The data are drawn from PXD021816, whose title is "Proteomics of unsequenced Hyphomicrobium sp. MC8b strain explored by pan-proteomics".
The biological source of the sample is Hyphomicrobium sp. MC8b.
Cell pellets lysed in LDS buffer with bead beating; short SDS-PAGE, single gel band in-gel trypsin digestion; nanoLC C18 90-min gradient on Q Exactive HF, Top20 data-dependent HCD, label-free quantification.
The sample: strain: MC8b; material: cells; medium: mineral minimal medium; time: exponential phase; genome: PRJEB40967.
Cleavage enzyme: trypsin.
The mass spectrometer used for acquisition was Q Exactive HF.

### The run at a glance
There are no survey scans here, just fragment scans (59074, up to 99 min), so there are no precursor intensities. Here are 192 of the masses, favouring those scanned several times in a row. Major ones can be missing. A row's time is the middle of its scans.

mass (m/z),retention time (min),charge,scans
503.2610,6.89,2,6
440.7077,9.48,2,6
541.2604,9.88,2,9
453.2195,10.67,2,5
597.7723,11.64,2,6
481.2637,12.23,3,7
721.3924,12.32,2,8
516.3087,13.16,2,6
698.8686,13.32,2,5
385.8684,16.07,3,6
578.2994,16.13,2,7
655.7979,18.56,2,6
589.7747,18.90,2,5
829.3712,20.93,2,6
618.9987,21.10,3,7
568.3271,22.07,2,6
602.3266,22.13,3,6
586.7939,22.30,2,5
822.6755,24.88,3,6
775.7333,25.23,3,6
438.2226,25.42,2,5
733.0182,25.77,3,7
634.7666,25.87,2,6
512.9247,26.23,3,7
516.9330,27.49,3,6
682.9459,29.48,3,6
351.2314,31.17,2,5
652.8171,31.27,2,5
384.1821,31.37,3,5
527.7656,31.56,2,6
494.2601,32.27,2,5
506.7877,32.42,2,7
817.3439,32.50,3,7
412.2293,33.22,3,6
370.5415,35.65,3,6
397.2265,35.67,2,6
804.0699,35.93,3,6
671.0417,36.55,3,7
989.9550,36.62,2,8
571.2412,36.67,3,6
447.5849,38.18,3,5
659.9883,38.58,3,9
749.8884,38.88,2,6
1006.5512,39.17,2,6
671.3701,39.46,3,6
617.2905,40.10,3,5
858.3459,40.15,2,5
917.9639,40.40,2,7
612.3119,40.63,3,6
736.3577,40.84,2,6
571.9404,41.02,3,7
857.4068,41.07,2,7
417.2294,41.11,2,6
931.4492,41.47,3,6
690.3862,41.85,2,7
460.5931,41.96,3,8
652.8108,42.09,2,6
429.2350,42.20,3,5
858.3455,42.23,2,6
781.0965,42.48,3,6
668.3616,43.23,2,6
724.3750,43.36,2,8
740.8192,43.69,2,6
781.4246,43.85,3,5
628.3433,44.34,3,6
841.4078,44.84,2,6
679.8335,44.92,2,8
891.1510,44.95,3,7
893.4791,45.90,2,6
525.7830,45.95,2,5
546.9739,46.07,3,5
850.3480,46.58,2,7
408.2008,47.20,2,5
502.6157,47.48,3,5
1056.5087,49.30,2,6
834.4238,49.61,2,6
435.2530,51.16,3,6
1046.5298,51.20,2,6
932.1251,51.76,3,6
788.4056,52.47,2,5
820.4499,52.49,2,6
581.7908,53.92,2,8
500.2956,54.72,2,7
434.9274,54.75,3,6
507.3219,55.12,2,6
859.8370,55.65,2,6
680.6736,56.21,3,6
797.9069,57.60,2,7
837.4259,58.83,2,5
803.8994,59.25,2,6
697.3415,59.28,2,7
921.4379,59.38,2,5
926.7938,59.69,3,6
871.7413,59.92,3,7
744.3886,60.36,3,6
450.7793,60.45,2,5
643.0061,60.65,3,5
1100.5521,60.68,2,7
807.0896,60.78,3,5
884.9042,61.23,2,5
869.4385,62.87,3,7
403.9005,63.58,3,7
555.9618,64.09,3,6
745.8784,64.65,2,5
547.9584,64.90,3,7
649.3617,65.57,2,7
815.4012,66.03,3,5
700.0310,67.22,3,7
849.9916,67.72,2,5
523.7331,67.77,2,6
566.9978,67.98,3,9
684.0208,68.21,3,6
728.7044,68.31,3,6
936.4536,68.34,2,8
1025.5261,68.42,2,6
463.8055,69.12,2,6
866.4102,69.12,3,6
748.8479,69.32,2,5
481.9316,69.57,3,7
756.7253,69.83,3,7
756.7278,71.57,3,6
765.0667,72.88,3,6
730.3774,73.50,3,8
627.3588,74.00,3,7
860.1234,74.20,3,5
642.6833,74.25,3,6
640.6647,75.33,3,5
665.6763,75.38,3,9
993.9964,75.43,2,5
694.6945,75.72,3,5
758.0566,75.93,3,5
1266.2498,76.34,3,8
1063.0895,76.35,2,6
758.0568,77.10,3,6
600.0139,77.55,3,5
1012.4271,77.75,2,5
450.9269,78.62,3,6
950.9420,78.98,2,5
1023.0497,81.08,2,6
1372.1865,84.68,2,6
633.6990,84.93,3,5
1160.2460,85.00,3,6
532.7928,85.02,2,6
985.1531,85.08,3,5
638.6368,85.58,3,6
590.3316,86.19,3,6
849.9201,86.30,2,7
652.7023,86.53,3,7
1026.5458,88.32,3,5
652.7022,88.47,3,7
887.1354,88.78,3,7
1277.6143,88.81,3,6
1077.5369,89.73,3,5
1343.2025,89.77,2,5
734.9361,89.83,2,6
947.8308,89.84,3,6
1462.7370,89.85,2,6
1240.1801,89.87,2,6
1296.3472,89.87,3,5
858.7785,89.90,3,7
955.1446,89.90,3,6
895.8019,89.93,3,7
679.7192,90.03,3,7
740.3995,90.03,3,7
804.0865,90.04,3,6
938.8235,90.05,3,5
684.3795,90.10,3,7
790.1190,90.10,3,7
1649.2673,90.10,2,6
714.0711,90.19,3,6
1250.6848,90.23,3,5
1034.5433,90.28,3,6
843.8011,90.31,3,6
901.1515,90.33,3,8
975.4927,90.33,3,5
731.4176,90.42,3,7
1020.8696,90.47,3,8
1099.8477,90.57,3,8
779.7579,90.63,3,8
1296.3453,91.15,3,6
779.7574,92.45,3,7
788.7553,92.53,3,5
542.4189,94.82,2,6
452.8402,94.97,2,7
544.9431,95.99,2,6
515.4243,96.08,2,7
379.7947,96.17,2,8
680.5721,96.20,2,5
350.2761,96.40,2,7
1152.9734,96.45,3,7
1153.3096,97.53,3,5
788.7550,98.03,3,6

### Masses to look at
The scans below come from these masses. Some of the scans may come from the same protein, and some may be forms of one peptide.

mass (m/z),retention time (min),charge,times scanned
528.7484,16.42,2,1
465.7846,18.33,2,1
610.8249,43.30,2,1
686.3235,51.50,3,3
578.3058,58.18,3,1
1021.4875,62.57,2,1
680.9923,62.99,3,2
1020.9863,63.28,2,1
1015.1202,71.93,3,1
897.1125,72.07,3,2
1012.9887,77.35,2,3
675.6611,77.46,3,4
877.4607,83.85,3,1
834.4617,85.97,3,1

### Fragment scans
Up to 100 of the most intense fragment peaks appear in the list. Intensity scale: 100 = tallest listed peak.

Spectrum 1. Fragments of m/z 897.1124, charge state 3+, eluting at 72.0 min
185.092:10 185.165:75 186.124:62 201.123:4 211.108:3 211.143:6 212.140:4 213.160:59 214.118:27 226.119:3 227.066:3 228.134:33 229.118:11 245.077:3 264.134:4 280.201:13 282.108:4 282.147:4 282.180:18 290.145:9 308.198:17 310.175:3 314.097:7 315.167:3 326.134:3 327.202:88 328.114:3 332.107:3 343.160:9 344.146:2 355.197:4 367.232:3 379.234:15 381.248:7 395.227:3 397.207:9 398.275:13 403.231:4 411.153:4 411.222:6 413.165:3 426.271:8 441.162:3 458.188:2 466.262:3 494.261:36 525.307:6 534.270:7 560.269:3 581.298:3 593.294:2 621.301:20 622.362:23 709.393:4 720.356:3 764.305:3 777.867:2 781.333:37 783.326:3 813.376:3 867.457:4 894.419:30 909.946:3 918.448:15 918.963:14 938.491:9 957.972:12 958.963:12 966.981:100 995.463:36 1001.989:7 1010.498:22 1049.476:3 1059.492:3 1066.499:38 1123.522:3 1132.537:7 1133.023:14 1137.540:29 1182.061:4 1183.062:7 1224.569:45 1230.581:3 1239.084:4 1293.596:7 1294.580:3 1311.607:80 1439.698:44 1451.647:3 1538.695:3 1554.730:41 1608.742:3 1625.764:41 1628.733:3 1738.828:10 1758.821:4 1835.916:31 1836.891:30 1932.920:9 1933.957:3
Best match: no reliable match

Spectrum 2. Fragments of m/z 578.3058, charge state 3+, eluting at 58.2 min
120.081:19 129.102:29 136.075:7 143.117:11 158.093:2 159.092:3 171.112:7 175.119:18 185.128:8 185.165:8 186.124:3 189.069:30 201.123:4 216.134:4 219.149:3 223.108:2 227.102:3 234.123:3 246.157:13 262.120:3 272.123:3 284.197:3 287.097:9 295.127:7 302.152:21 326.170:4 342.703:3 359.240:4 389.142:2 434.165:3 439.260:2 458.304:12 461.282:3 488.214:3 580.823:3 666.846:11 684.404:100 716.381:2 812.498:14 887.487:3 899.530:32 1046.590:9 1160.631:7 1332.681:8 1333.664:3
Best match: unidentified

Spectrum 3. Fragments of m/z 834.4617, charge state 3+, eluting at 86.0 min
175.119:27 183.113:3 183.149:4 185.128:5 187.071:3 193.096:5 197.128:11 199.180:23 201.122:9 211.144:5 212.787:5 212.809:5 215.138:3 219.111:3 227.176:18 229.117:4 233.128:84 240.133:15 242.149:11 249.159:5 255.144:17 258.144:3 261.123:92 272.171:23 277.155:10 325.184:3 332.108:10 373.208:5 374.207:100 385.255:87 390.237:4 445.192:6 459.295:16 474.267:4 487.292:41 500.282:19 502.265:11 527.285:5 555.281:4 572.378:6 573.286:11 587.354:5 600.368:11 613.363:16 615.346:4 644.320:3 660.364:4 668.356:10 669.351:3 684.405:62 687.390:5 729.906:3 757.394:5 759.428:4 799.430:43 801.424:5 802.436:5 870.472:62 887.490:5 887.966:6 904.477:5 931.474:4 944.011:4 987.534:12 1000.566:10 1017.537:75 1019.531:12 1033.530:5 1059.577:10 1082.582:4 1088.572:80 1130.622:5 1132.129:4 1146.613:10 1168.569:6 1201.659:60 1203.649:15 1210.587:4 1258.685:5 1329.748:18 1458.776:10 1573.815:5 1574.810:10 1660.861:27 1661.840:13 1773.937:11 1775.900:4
Best match: AGIPYLLLSDEDLAFADALKLPR [99%]
Fragment assignments: 175.12 = y1, 272.17 = y2, 385.26 = y3, 1329.75 = y12, 1458.78 = y13, 729.91 = y13 2+, 1573.82 = y14, 1660.86 = y15, 1773.94 = y16, 944.01 = y17 2+, 1000.57 = y18 2+, 1130.62 = y20 2+, 242.15 = b3, 502.27 = b5, 615.35 = b6, 255.14 = y2-NH3, 474.27 = a5, 587.35 = a6

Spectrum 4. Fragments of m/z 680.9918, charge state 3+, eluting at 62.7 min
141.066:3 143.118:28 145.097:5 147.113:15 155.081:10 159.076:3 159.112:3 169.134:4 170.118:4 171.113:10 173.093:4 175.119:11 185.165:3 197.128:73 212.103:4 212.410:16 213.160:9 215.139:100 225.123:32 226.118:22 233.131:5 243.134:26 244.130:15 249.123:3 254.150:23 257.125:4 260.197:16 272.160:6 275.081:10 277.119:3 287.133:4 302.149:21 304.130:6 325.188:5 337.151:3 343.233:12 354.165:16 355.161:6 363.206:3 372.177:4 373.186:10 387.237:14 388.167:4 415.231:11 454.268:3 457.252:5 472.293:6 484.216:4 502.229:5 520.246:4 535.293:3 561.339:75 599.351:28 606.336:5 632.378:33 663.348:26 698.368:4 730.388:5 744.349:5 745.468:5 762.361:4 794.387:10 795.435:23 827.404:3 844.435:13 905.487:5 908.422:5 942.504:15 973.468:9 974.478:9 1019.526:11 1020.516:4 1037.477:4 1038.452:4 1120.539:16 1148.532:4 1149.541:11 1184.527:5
Best match: EIELEDKFENMGAQM[+15.9949]LK [99%]
Fragment assignments: 147.11 = y1, 260.20 = y2, 535.29 = y4, 606.34 = y5, 663.35 = y6, 794.39 = y7, 908.42 = y8, 1037.48 = y9, 1184.53 = y10, 243.13 = b2, 372.18 = b3, 343.23 = y3-CH4SO, 599.35 = y6-CH4SO, 730.39 = y7-CH4SO, 844.44 = y8-CH4SO, 1120.54 = y10-CH4SO, 225.12 = b2-H2O, 354.17 = b3-H2O, 215.14 = a2, 257.13 = GAQ internal, 388.17 = MGAQ internal
Probable second peptide in the scan: GITANC[+57.0215]IAPGFIK (2+), giving 171.11 = b2, 272.16 = b3, 561.34 = y5, 632.38 = y6, 905.49 = y8

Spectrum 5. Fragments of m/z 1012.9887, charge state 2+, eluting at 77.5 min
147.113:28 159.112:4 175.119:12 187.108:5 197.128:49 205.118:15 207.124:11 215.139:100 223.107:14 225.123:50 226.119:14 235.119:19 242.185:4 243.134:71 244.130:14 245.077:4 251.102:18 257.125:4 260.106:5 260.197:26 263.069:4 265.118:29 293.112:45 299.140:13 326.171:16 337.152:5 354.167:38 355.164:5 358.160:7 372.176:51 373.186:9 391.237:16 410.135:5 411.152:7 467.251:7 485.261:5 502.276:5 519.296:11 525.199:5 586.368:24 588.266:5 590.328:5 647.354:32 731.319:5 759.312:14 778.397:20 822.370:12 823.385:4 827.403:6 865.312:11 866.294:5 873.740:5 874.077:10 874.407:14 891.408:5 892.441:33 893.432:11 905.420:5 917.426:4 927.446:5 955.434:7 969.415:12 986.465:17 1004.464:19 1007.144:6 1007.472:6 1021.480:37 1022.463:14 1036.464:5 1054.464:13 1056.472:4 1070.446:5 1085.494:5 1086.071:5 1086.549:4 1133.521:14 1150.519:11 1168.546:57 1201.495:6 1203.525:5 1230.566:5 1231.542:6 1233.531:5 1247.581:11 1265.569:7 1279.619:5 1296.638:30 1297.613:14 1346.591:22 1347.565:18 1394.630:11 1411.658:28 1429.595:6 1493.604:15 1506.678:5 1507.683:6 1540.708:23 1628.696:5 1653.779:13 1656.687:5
Relative to scan 4, the neutral mass is about 15.99 Da lighter. Recurring here: that scan's b2, b3, y1 and y2. Moved by the same mass: that scan's y4 to 519.30, y6 to 647.35, y7 to 778.40, y8 to 892.44, y9 to 1021.48.
Best match: EIELEDKFENMGAQMLK [99%]
Fragment assignments: 147.11 = y1, 260.20 = y2, 391.24 = y3, 519.30 = y4, 590.33 = y5, 647.35 = y6, 778.40 = y7, 892.44 = y8, 1021.48 = y9, 1168.55 = y10, 1296.64 = y11, 1411.66 = y12, 1540.71 = y13, 1653.78 = y14, 827.40 = y14 2+, 243.13 = b2, 372.18 = b3, 485.26 = b4, 1247.58 = b10, 1506.68 = b13, 242.19 = y2-H2O, 1279.62 = y11-NH3, 1394.63 = y12-NH3, 225.12 = b2-H2O, 354.17 = b3-H2O, 467.25 = b4-H2O, 215.14 = a2, 1004.46 = precursor-NH3 2+, 244.13 = DK internal, 245.08 = ED internal, 257.13 = GAQ internal, 260.11 = QM internal, 358.16 = LED internal, 1507.68 = b13 iso1

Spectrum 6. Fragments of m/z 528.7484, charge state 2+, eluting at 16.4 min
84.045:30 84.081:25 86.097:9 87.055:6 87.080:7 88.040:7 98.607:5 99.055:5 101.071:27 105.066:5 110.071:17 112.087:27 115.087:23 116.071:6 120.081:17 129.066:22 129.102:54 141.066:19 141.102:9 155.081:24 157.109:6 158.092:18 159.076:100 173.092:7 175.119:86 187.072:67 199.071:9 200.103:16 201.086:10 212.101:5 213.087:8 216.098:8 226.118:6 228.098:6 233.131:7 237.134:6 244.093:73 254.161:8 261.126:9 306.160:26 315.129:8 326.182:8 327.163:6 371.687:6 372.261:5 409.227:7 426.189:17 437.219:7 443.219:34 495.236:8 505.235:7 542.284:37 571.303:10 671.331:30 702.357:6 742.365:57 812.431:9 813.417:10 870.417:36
Best match: DAGAAEVHMR [99%]
From: Amidophosphoribosyltransferase (purF, A0A1I7NWA4, Hyphomicrobium facile)
Fragment assignments: 175.12 = y1, 306.16 = y2, 443.22 = y3, 542.28 = y4, 671.33 = y5, 742.37 = y6, 371.69 = y6 2+, 870.42 = y8, 187.07 = b2, 244.09 = b3, 315.13 = b4, 157.11 = y1-H2O, 158.09 = y1-NH3, 426.19 = y3-NH3, 327.16 = y5-H2O 2+, 88.04 = a1, 159.08 = a2, 216.10 = a3, 101.07 = AG-CO internal, 129.07 = AG internal, 173.09 = AE-CO internal, 200.10 = AGA internal, 201.09 = AE internal, 237.13 = VH internal, 84.05 = immonium E-H2O, 110.07 = immonium H, 112.09 = immonium R-NH3

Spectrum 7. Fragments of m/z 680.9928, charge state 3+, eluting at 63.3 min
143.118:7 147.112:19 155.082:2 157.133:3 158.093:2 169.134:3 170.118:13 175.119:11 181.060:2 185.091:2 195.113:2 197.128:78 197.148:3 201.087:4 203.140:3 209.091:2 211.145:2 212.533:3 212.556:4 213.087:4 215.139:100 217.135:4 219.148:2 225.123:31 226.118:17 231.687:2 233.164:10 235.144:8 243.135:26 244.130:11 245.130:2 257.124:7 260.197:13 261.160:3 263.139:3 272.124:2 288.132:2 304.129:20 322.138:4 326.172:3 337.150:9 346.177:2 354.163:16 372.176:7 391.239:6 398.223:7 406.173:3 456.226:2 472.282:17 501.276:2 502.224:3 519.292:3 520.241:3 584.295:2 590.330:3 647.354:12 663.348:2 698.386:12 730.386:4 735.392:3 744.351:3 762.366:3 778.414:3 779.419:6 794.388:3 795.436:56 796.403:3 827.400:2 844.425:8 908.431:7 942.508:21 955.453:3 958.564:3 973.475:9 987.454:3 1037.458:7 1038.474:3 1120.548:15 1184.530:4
The same precursor as scan 4. A modification may sit on another residue here, which would move the fragments between the two sites. The peaks in common include scan 4's b2, b3, y1, y2, y7, y8, y9 and y10.
Best match: EIELEDKFENM[+15.9949]GAQMLK [99%]
Fragment assignments: 147.11 = y1, 260.20 = y2, 391.24 = y3, 519.29 = y4, 590.33 = y5, 647.35 = y6, 794.39 = y7, 908.43 = y8, 1037.46 = y9, 1184.53 = y10, 243.14 = b2, 372.18 = b3, 730.39 = y7-CH4SO, 973.48 = y9-CH4SO, 1120.55 = y10-CH4SO, 225.12 = b2-H2O, 354.16 = b3-H2O, 987.45 = b8-NH3, 215.14 = a2, 257.12 = GAQ internal, 520.24 = EDKF internal

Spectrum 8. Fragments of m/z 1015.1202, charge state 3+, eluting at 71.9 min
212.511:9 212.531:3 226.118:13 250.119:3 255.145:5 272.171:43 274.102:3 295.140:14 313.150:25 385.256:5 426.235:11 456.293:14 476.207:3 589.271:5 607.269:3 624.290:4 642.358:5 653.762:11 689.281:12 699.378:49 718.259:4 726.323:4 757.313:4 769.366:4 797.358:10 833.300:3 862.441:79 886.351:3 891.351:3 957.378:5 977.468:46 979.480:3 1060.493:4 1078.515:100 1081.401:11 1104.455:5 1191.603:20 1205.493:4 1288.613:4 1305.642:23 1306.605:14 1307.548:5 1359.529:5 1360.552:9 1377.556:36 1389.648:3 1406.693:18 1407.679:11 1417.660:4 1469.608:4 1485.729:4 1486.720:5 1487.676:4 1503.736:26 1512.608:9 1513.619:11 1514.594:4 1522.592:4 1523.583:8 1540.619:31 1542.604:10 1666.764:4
Best match: APQFTDHC[+57.0215]FTGDYPTNLTDYGGE[+14.0157]AVPR [30%]
From: Amidophosphoribosyltransferase (purF, A0A1I7NWA4, Hyphomicrobium facile), if the peptide is right
Fragment assignments: 272.17 = y2, 642.36 = y6, 699.38 = y7, 862.44 = y8, 977.47 = y9, 1078.52 = y10, 1191.60 = y11, 1305.64 = y12, 1406.69 = y13, 1503.74 = y14, 797.36 = b7, 957.38 = b8, 1104.46 = b9, 1205.49 = b10, 1377.56 = b12, 689.28 = b12 2+, 1540.62 = b13, 255.15 = y2-NH3, 1060.49 = y10-H2O, 1288.61 = y12-NH3, 1389.65 = y13-NH3, 1485.73 = y14-H2O, 1486.72 = y14-NH3, 1359.53 = b12-H2O, 1522.59 = b13-H2O, 1523.58 = b13-NH3, 769.37 = a7, 226.12 = PQ internal, 274.10 = TGD internal, 295.14 = PTN-H2O internal, 313.15 = PTN internal, 426.24 = PTNL internal, 726.32 = PQFTDH internal

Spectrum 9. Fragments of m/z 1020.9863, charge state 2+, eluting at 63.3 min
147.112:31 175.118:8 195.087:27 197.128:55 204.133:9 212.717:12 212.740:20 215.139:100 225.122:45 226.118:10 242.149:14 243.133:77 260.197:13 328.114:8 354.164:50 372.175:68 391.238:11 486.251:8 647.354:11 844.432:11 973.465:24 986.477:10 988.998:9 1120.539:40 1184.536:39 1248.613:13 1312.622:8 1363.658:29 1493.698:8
The same neutral mass as scan 7, at another charge and at about the same time. Shared peaks include that scan's b2, b3, y1, y2, y3, y6 and y10.
Best match: EIELEDKFENM[+15.9949]GAQMLK [98%]
Fragment assignments: 147.11 = y1, 260.20 = y2, 391.24 = y3, 647.35 = y6, 1184.54 = y10, 1312.62 = y11, 243.13 = b2, 372.18 = b3, 844.43 = y8-CH4SO, 1120.54 = y10-CH4SO, 1363.66 = y12-CH4SO, 225.12 = b2-H2O, 354.16 = b3-H2O, 986.48 = b8-H2O, 215.14 = a2, 486.25 = LEDK internal

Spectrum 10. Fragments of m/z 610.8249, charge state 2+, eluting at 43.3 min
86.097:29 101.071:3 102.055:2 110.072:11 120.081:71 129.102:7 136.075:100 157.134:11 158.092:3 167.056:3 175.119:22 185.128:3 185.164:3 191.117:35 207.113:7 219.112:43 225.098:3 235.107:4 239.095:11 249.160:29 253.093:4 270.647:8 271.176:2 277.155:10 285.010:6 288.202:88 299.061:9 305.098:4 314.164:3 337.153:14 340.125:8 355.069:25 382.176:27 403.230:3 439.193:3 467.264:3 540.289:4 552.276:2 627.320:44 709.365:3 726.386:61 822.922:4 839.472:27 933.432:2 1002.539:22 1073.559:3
Best match: FAYIVSHDLR [99%]
From: histidine kinase (SAMN04488557_2493, A0A1I7NKA0, Hyphomicrobium facile)
Fragment assignments: 175.12 = y1, 288.20 = y2, 403.23 = y3, 540.29 = y4, 627.32 = y5, 314.16 = y5 2+, 726.39 = y6, 839.47 = y7, 1002.54 = y8, 219.11 = b2, 382.18 = b3, 158.09 = y1-NH3, 271.18 = y2-NH3, 709.37 = y6-NH3, 191.12 = a2, 207.11 = AY-CO internal, 225.10 = SH internal, 235.11 = AY internal, 249.16 = YI-CO internal, 253.09 = HD internal, 277.16 = YI internal, 340.13 = SHD internal, 439.19 = VSHD internal, 86.10 = immonium L/I, 110.07 = immonium H, 120.08 = immonium F, 136.08 = immonium Y

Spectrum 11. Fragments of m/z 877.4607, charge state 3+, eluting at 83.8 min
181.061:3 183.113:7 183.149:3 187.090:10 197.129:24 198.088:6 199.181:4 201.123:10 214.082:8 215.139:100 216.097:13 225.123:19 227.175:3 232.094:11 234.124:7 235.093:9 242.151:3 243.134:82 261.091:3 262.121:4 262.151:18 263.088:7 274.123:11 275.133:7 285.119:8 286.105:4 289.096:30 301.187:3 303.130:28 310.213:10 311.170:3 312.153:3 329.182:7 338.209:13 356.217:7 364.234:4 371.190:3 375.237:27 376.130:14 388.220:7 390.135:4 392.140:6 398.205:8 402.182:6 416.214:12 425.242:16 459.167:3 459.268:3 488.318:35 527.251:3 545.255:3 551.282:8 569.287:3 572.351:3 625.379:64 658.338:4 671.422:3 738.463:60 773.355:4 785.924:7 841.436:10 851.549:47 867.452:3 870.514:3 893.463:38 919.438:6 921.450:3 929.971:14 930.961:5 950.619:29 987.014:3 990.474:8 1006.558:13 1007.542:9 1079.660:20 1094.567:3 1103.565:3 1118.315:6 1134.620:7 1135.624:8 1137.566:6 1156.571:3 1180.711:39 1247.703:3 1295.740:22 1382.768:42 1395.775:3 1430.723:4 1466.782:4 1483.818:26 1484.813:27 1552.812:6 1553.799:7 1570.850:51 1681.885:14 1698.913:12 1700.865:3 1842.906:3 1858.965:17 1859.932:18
Best match: ELISSGAIC[+57.0215]QSTSDTEVILHLLSR picked at isotope +1 [99%]
From: Amidophosphoribosyltransferase (purF, A0A1I7NWA4, Hyphomicrobium facile)
Fragment assignments: 262.15 = y2, 375.24 = y3, 488.32 = y4, 625.38 = y5, 738.46 = y6, 851.55 = y7, 950.62 = y8, 1079.66 = y9, 1180.71 = y10, 1295.74 = y11, 1382.77 = y12, 1483.82 = y13, 1570.85 = y14, 785.92 = y14 2+, 1698.91 = y15, 929.97 = y16 2+, 1137.57 = y21 2+, 243.13 = b2, 356.22 = b3, 658.34 = b7, 1466.78 = y13-NH3, 1553.80 = y14-NH3, 1681.89 = y15-NH3, 841.44 = y15-NH3 2+, 921.45 = y16-NH3 2+, 225.12 = b2-H2O, 338.21 = b3-H2O, 425.24 = b4-H2O, 569.29 = b6-H2O, 215.14 = a2, 183.11 = IS-H2O internal, 198.09 = QS-H2O internal, 199.18 = LI-CO internal, 201.12 = IS internal, 214.08 = SSG-H2O internal, 216.10 = QS internal, 227.18 = LI internal, 232.09 = SSG internal, 242.15 = GAI internal, 274.12 = IC[+57.0215] internal, 289.10 = C[+57.0215]Q internal, 303.13 = SSGA internal, 329.18 = SGAI internal, 364.23 = ILH internal, 376.13 = C[+57.0215]QS internal, 402.18 = IC[+57.0215]Q internal, 1484.81 = y13 iso1

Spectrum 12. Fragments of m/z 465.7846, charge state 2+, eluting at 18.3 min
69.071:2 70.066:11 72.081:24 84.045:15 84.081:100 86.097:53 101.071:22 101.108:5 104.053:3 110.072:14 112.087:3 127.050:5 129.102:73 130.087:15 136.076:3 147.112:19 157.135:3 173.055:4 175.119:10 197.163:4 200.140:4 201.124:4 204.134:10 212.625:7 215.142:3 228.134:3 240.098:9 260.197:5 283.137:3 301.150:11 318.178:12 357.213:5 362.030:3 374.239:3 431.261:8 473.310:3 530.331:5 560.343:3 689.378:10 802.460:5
Best match: KIEVKEGK [85%]
From: Heat shock protein Hsp20 (SAMN04488557_2288, A0A1I7NI55, Hyphomicrobium facile)
Fragment assignments: 147.11 = y1, 204.13 = y2, 560.34 = y5, 689.38 = y6, 802.46 = y7, 129.10 = y1-H2O, 130.09 = y1-NH3, 101.11 = a1, 357.21 = EVK internal, 72.08 = immonium V, 84.05 = immonium E-H2O, 84.08 = immonium K-NH3, 86.10 = immonium L/I

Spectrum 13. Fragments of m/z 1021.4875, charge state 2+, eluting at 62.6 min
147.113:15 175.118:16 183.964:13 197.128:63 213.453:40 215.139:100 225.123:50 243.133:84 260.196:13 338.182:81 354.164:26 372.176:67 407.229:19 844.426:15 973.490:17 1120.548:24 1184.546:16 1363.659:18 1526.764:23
Best match: EIELEDKFENMGAQM[+15.9949]LK picked at isotope +1 [60%]; EIELEDKFENM[+15.9949]GAQMLK picked at isotope +1 [30%]
Fragment assignments, assuming the first: 147.11 = y1, 260.20 = y2, 407.23 = y3, 1184.55 = y10, 243.13 = b2, 372.18 = b3, 844.43 = y8-CH4SO, 1120.55 = y10-CH4SO, 1363.66 = y12-CH4SO, 225.12 = b2-H2O, 354.16 = b3-H2O, 215.14 = a2

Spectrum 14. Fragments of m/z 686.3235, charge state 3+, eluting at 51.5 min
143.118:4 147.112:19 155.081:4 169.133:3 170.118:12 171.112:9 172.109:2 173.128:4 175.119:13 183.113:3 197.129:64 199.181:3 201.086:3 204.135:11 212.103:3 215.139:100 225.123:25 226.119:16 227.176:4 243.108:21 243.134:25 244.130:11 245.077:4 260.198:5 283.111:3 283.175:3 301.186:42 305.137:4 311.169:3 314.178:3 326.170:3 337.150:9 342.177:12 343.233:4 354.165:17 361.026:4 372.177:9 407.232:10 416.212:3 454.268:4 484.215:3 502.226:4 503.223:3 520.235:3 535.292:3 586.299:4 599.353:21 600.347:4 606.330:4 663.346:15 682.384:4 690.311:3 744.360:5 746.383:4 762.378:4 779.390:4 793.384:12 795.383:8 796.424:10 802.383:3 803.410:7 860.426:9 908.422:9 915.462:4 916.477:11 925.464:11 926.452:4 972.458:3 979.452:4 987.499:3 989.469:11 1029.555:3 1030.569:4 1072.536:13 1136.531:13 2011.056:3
Compared with scan 9, the neutral mass is about 15.99 Da heavier. Shared peaks include scan 9's b2, b3, y1 and y2. Moved by the same mass: that scan's y3 to 407.23, y6 to 663.35.
Best match: EIELEDKFENM[+15.9949]GAQM[+15.9949]LK [99%]
Fragment assignments: 147.11 = y1, 260.20 = y2, 407.23 = y3, 535.29 = y4, 606.33 = y5, 663.35 = y6, 243.13 = b2, 372.18 = b3, 343.23 = y3-CH4SO, 599.35 = y6-CH4SO, 746.38 = y7-CH4SO, 860.43 = y8-CH4SO, 989.47 = y9-CH4SO, 225.12 = b2-H2O, 354.17 = b3-H2O, 215.14 = a2

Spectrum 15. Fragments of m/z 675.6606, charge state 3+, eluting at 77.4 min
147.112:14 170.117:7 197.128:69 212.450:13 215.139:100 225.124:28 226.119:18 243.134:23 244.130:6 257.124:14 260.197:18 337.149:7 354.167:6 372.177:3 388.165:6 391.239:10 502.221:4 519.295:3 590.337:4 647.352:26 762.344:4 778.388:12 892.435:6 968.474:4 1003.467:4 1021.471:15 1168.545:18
The same neutral mass as scan 5, in a different charge state and at about the same time. The peaks in common include that scan's y3, y4, y5, y6, y7, y8, y9 and y10.
Best match: EIELEDKFENMGAQMLK [99%]
Fragment assignments: 147.11 = y1, 260.20 = y2, 391.24 = y3, 519.30 = y4, 590.34 = y5, 647.35 = y6, 778.39 = y7, 892.44 = y8, 1021.47 = y9, 1168.55 = y10, 243.13 = b2, 372.18 = b3, 1003.47 = y9-H2O, 762.34 = y13-NH3 2+, 225.12 = b2-H2O, 354.17 = b3-H2O, 215.14 = a2, 244.13 = DK internal, 257.12 = GAQ internal, 388.17 = MGAQ internal

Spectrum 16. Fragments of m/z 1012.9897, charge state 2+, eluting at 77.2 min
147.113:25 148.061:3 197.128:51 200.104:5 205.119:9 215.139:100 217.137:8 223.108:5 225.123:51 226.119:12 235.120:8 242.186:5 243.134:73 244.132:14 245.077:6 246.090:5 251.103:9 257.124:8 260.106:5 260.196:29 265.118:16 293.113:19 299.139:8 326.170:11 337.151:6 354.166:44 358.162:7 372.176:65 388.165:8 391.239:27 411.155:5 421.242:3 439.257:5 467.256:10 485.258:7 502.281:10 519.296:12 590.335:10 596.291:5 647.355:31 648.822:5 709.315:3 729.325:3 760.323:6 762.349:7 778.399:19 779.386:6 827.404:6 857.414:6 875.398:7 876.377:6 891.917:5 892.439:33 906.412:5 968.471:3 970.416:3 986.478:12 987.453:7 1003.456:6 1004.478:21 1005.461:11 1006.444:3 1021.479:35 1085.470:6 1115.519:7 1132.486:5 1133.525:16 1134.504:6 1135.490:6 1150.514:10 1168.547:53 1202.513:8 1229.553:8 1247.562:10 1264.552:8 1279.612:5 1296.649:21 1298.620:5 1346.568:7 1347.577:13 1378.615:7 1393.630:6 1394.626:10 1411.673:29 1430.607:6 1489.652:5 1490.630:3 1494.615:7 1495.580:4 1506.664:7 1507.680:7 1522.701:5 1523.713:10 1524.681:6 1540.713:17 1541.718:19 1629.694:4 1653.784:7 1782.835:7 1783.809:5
Same precursor as scan 5 and at about the same time. Shared peaks include that scan's y8, y9, y10, y11, y12, y13, y14 and y14 2+.
Best match: EIELEDKFENMGAQMLK [99%]
Fragment assignments: 147.11 = y1, 260.20 = y2, 391.24 = y3, 519.30 = y4, 590.34 = y5, 647.36 = y6, 778.40 = y7, 892.44 = y8, 1021.48 = y9, 1168.55 = y10, 1296.65 = y11, 648.82 = y11 2+, 1411.67 = y12, 1540.71 = y13, 1653.78 = y14, 827.40 = y14 2+, 1782.84 = y15, 891.92 = y15 2+, 243.13 = b2, 372.18 = b3, 485.26 = b4, 729.33 = b6, 857.41 = b7, 1004.48 = b8, 1133.53 = b9, 1247.56 = b10, 1378.62 = b11, 1506.66 = b13, 242.19 = y2-H2O, 875.40 = y8-NH3, 1003.46 = y9-H2O, 1279.61 = y11-NH3, 1394.63 = y12-NH3, 1522.70 = y13-H2O, 1523.71 = y13-NH3, 762.35 = y13-NH3 2+, 225.12 = b2-H2O, 354.17 = b3-H2O, 467.26 = b4-H2O, 596.29 = b5-H2O, 986.48 = b8-H2O, 987.45 = b8-NH3, 1115.52 = b9-H2O, 1229.55 = b10-H2O, 709.32 = b12-H2O 2+, 1489.65 = b13-NH3, 215.14 = a2, 200.10 = AQ internal, 245.08 = ED internal, 246.09 = NM internal, 257.12 = GAQ internal, 260.11 = QM internal, 358.16 = LED internal, 388.17 = MGAQ internal, 1507.68 = b13 iso1, 1541.72 = y13 iso1

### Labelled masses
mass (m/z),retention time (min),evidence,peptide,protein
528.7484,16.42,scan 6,DAGAAEVHMR,purF
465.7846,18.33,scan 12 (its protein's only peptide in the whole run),KIEVKEGK,Heat shock protein Hsp20 (A0A1I7NI55) (rests on one peptide)
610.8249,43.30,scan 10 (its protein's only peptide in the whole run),FAYIVSHDLR,histidine kinase (A0A1I7NKA0) (rests on one peptide)
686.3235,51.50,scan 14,EIELEDKFENM[+15.9949]GAQM[+15.9949]LK,-
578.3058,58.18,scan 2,no label,-
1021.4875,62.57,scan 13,EIELEDKFENMGAQM[+15.9949]LK picked at isotope +1 (site uncertain),-
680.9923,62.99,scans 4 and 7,EIELEDKFENM[+15.9949]GAQMLK,-
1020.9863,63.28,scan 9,EIELEDKFENM[+15.9949]GAQMLK,-
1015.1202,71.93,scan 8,APQFTDHC[+57.0215]FTGDYPTNLTDYGGE[+14.0157]AVPR (only a guess),"purF, if the peptide is right"
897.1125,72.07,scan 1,no label,-
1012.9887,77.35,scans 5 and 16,EIELEDKFENMGAQMLK,-
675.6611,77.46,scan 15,EIELEDKFENMGAQMLK,-
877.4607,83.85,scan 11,ELISSGAIC[+57.0215]QSTSDTEVILHLLSR picked at isotope +1,purF
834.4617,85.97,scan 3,AGIPYLLLSDEDLAFADALKLPR,-

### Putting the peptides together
- Scans 6 and 11: 2 peptides of Amidophosphoribosyltransferase (purF, A0A1I7NWA4, Hyphomicrobium facile). These scans cover residues 140-163 and 389-398 of its 495 residues. Scan 8 may belong here too.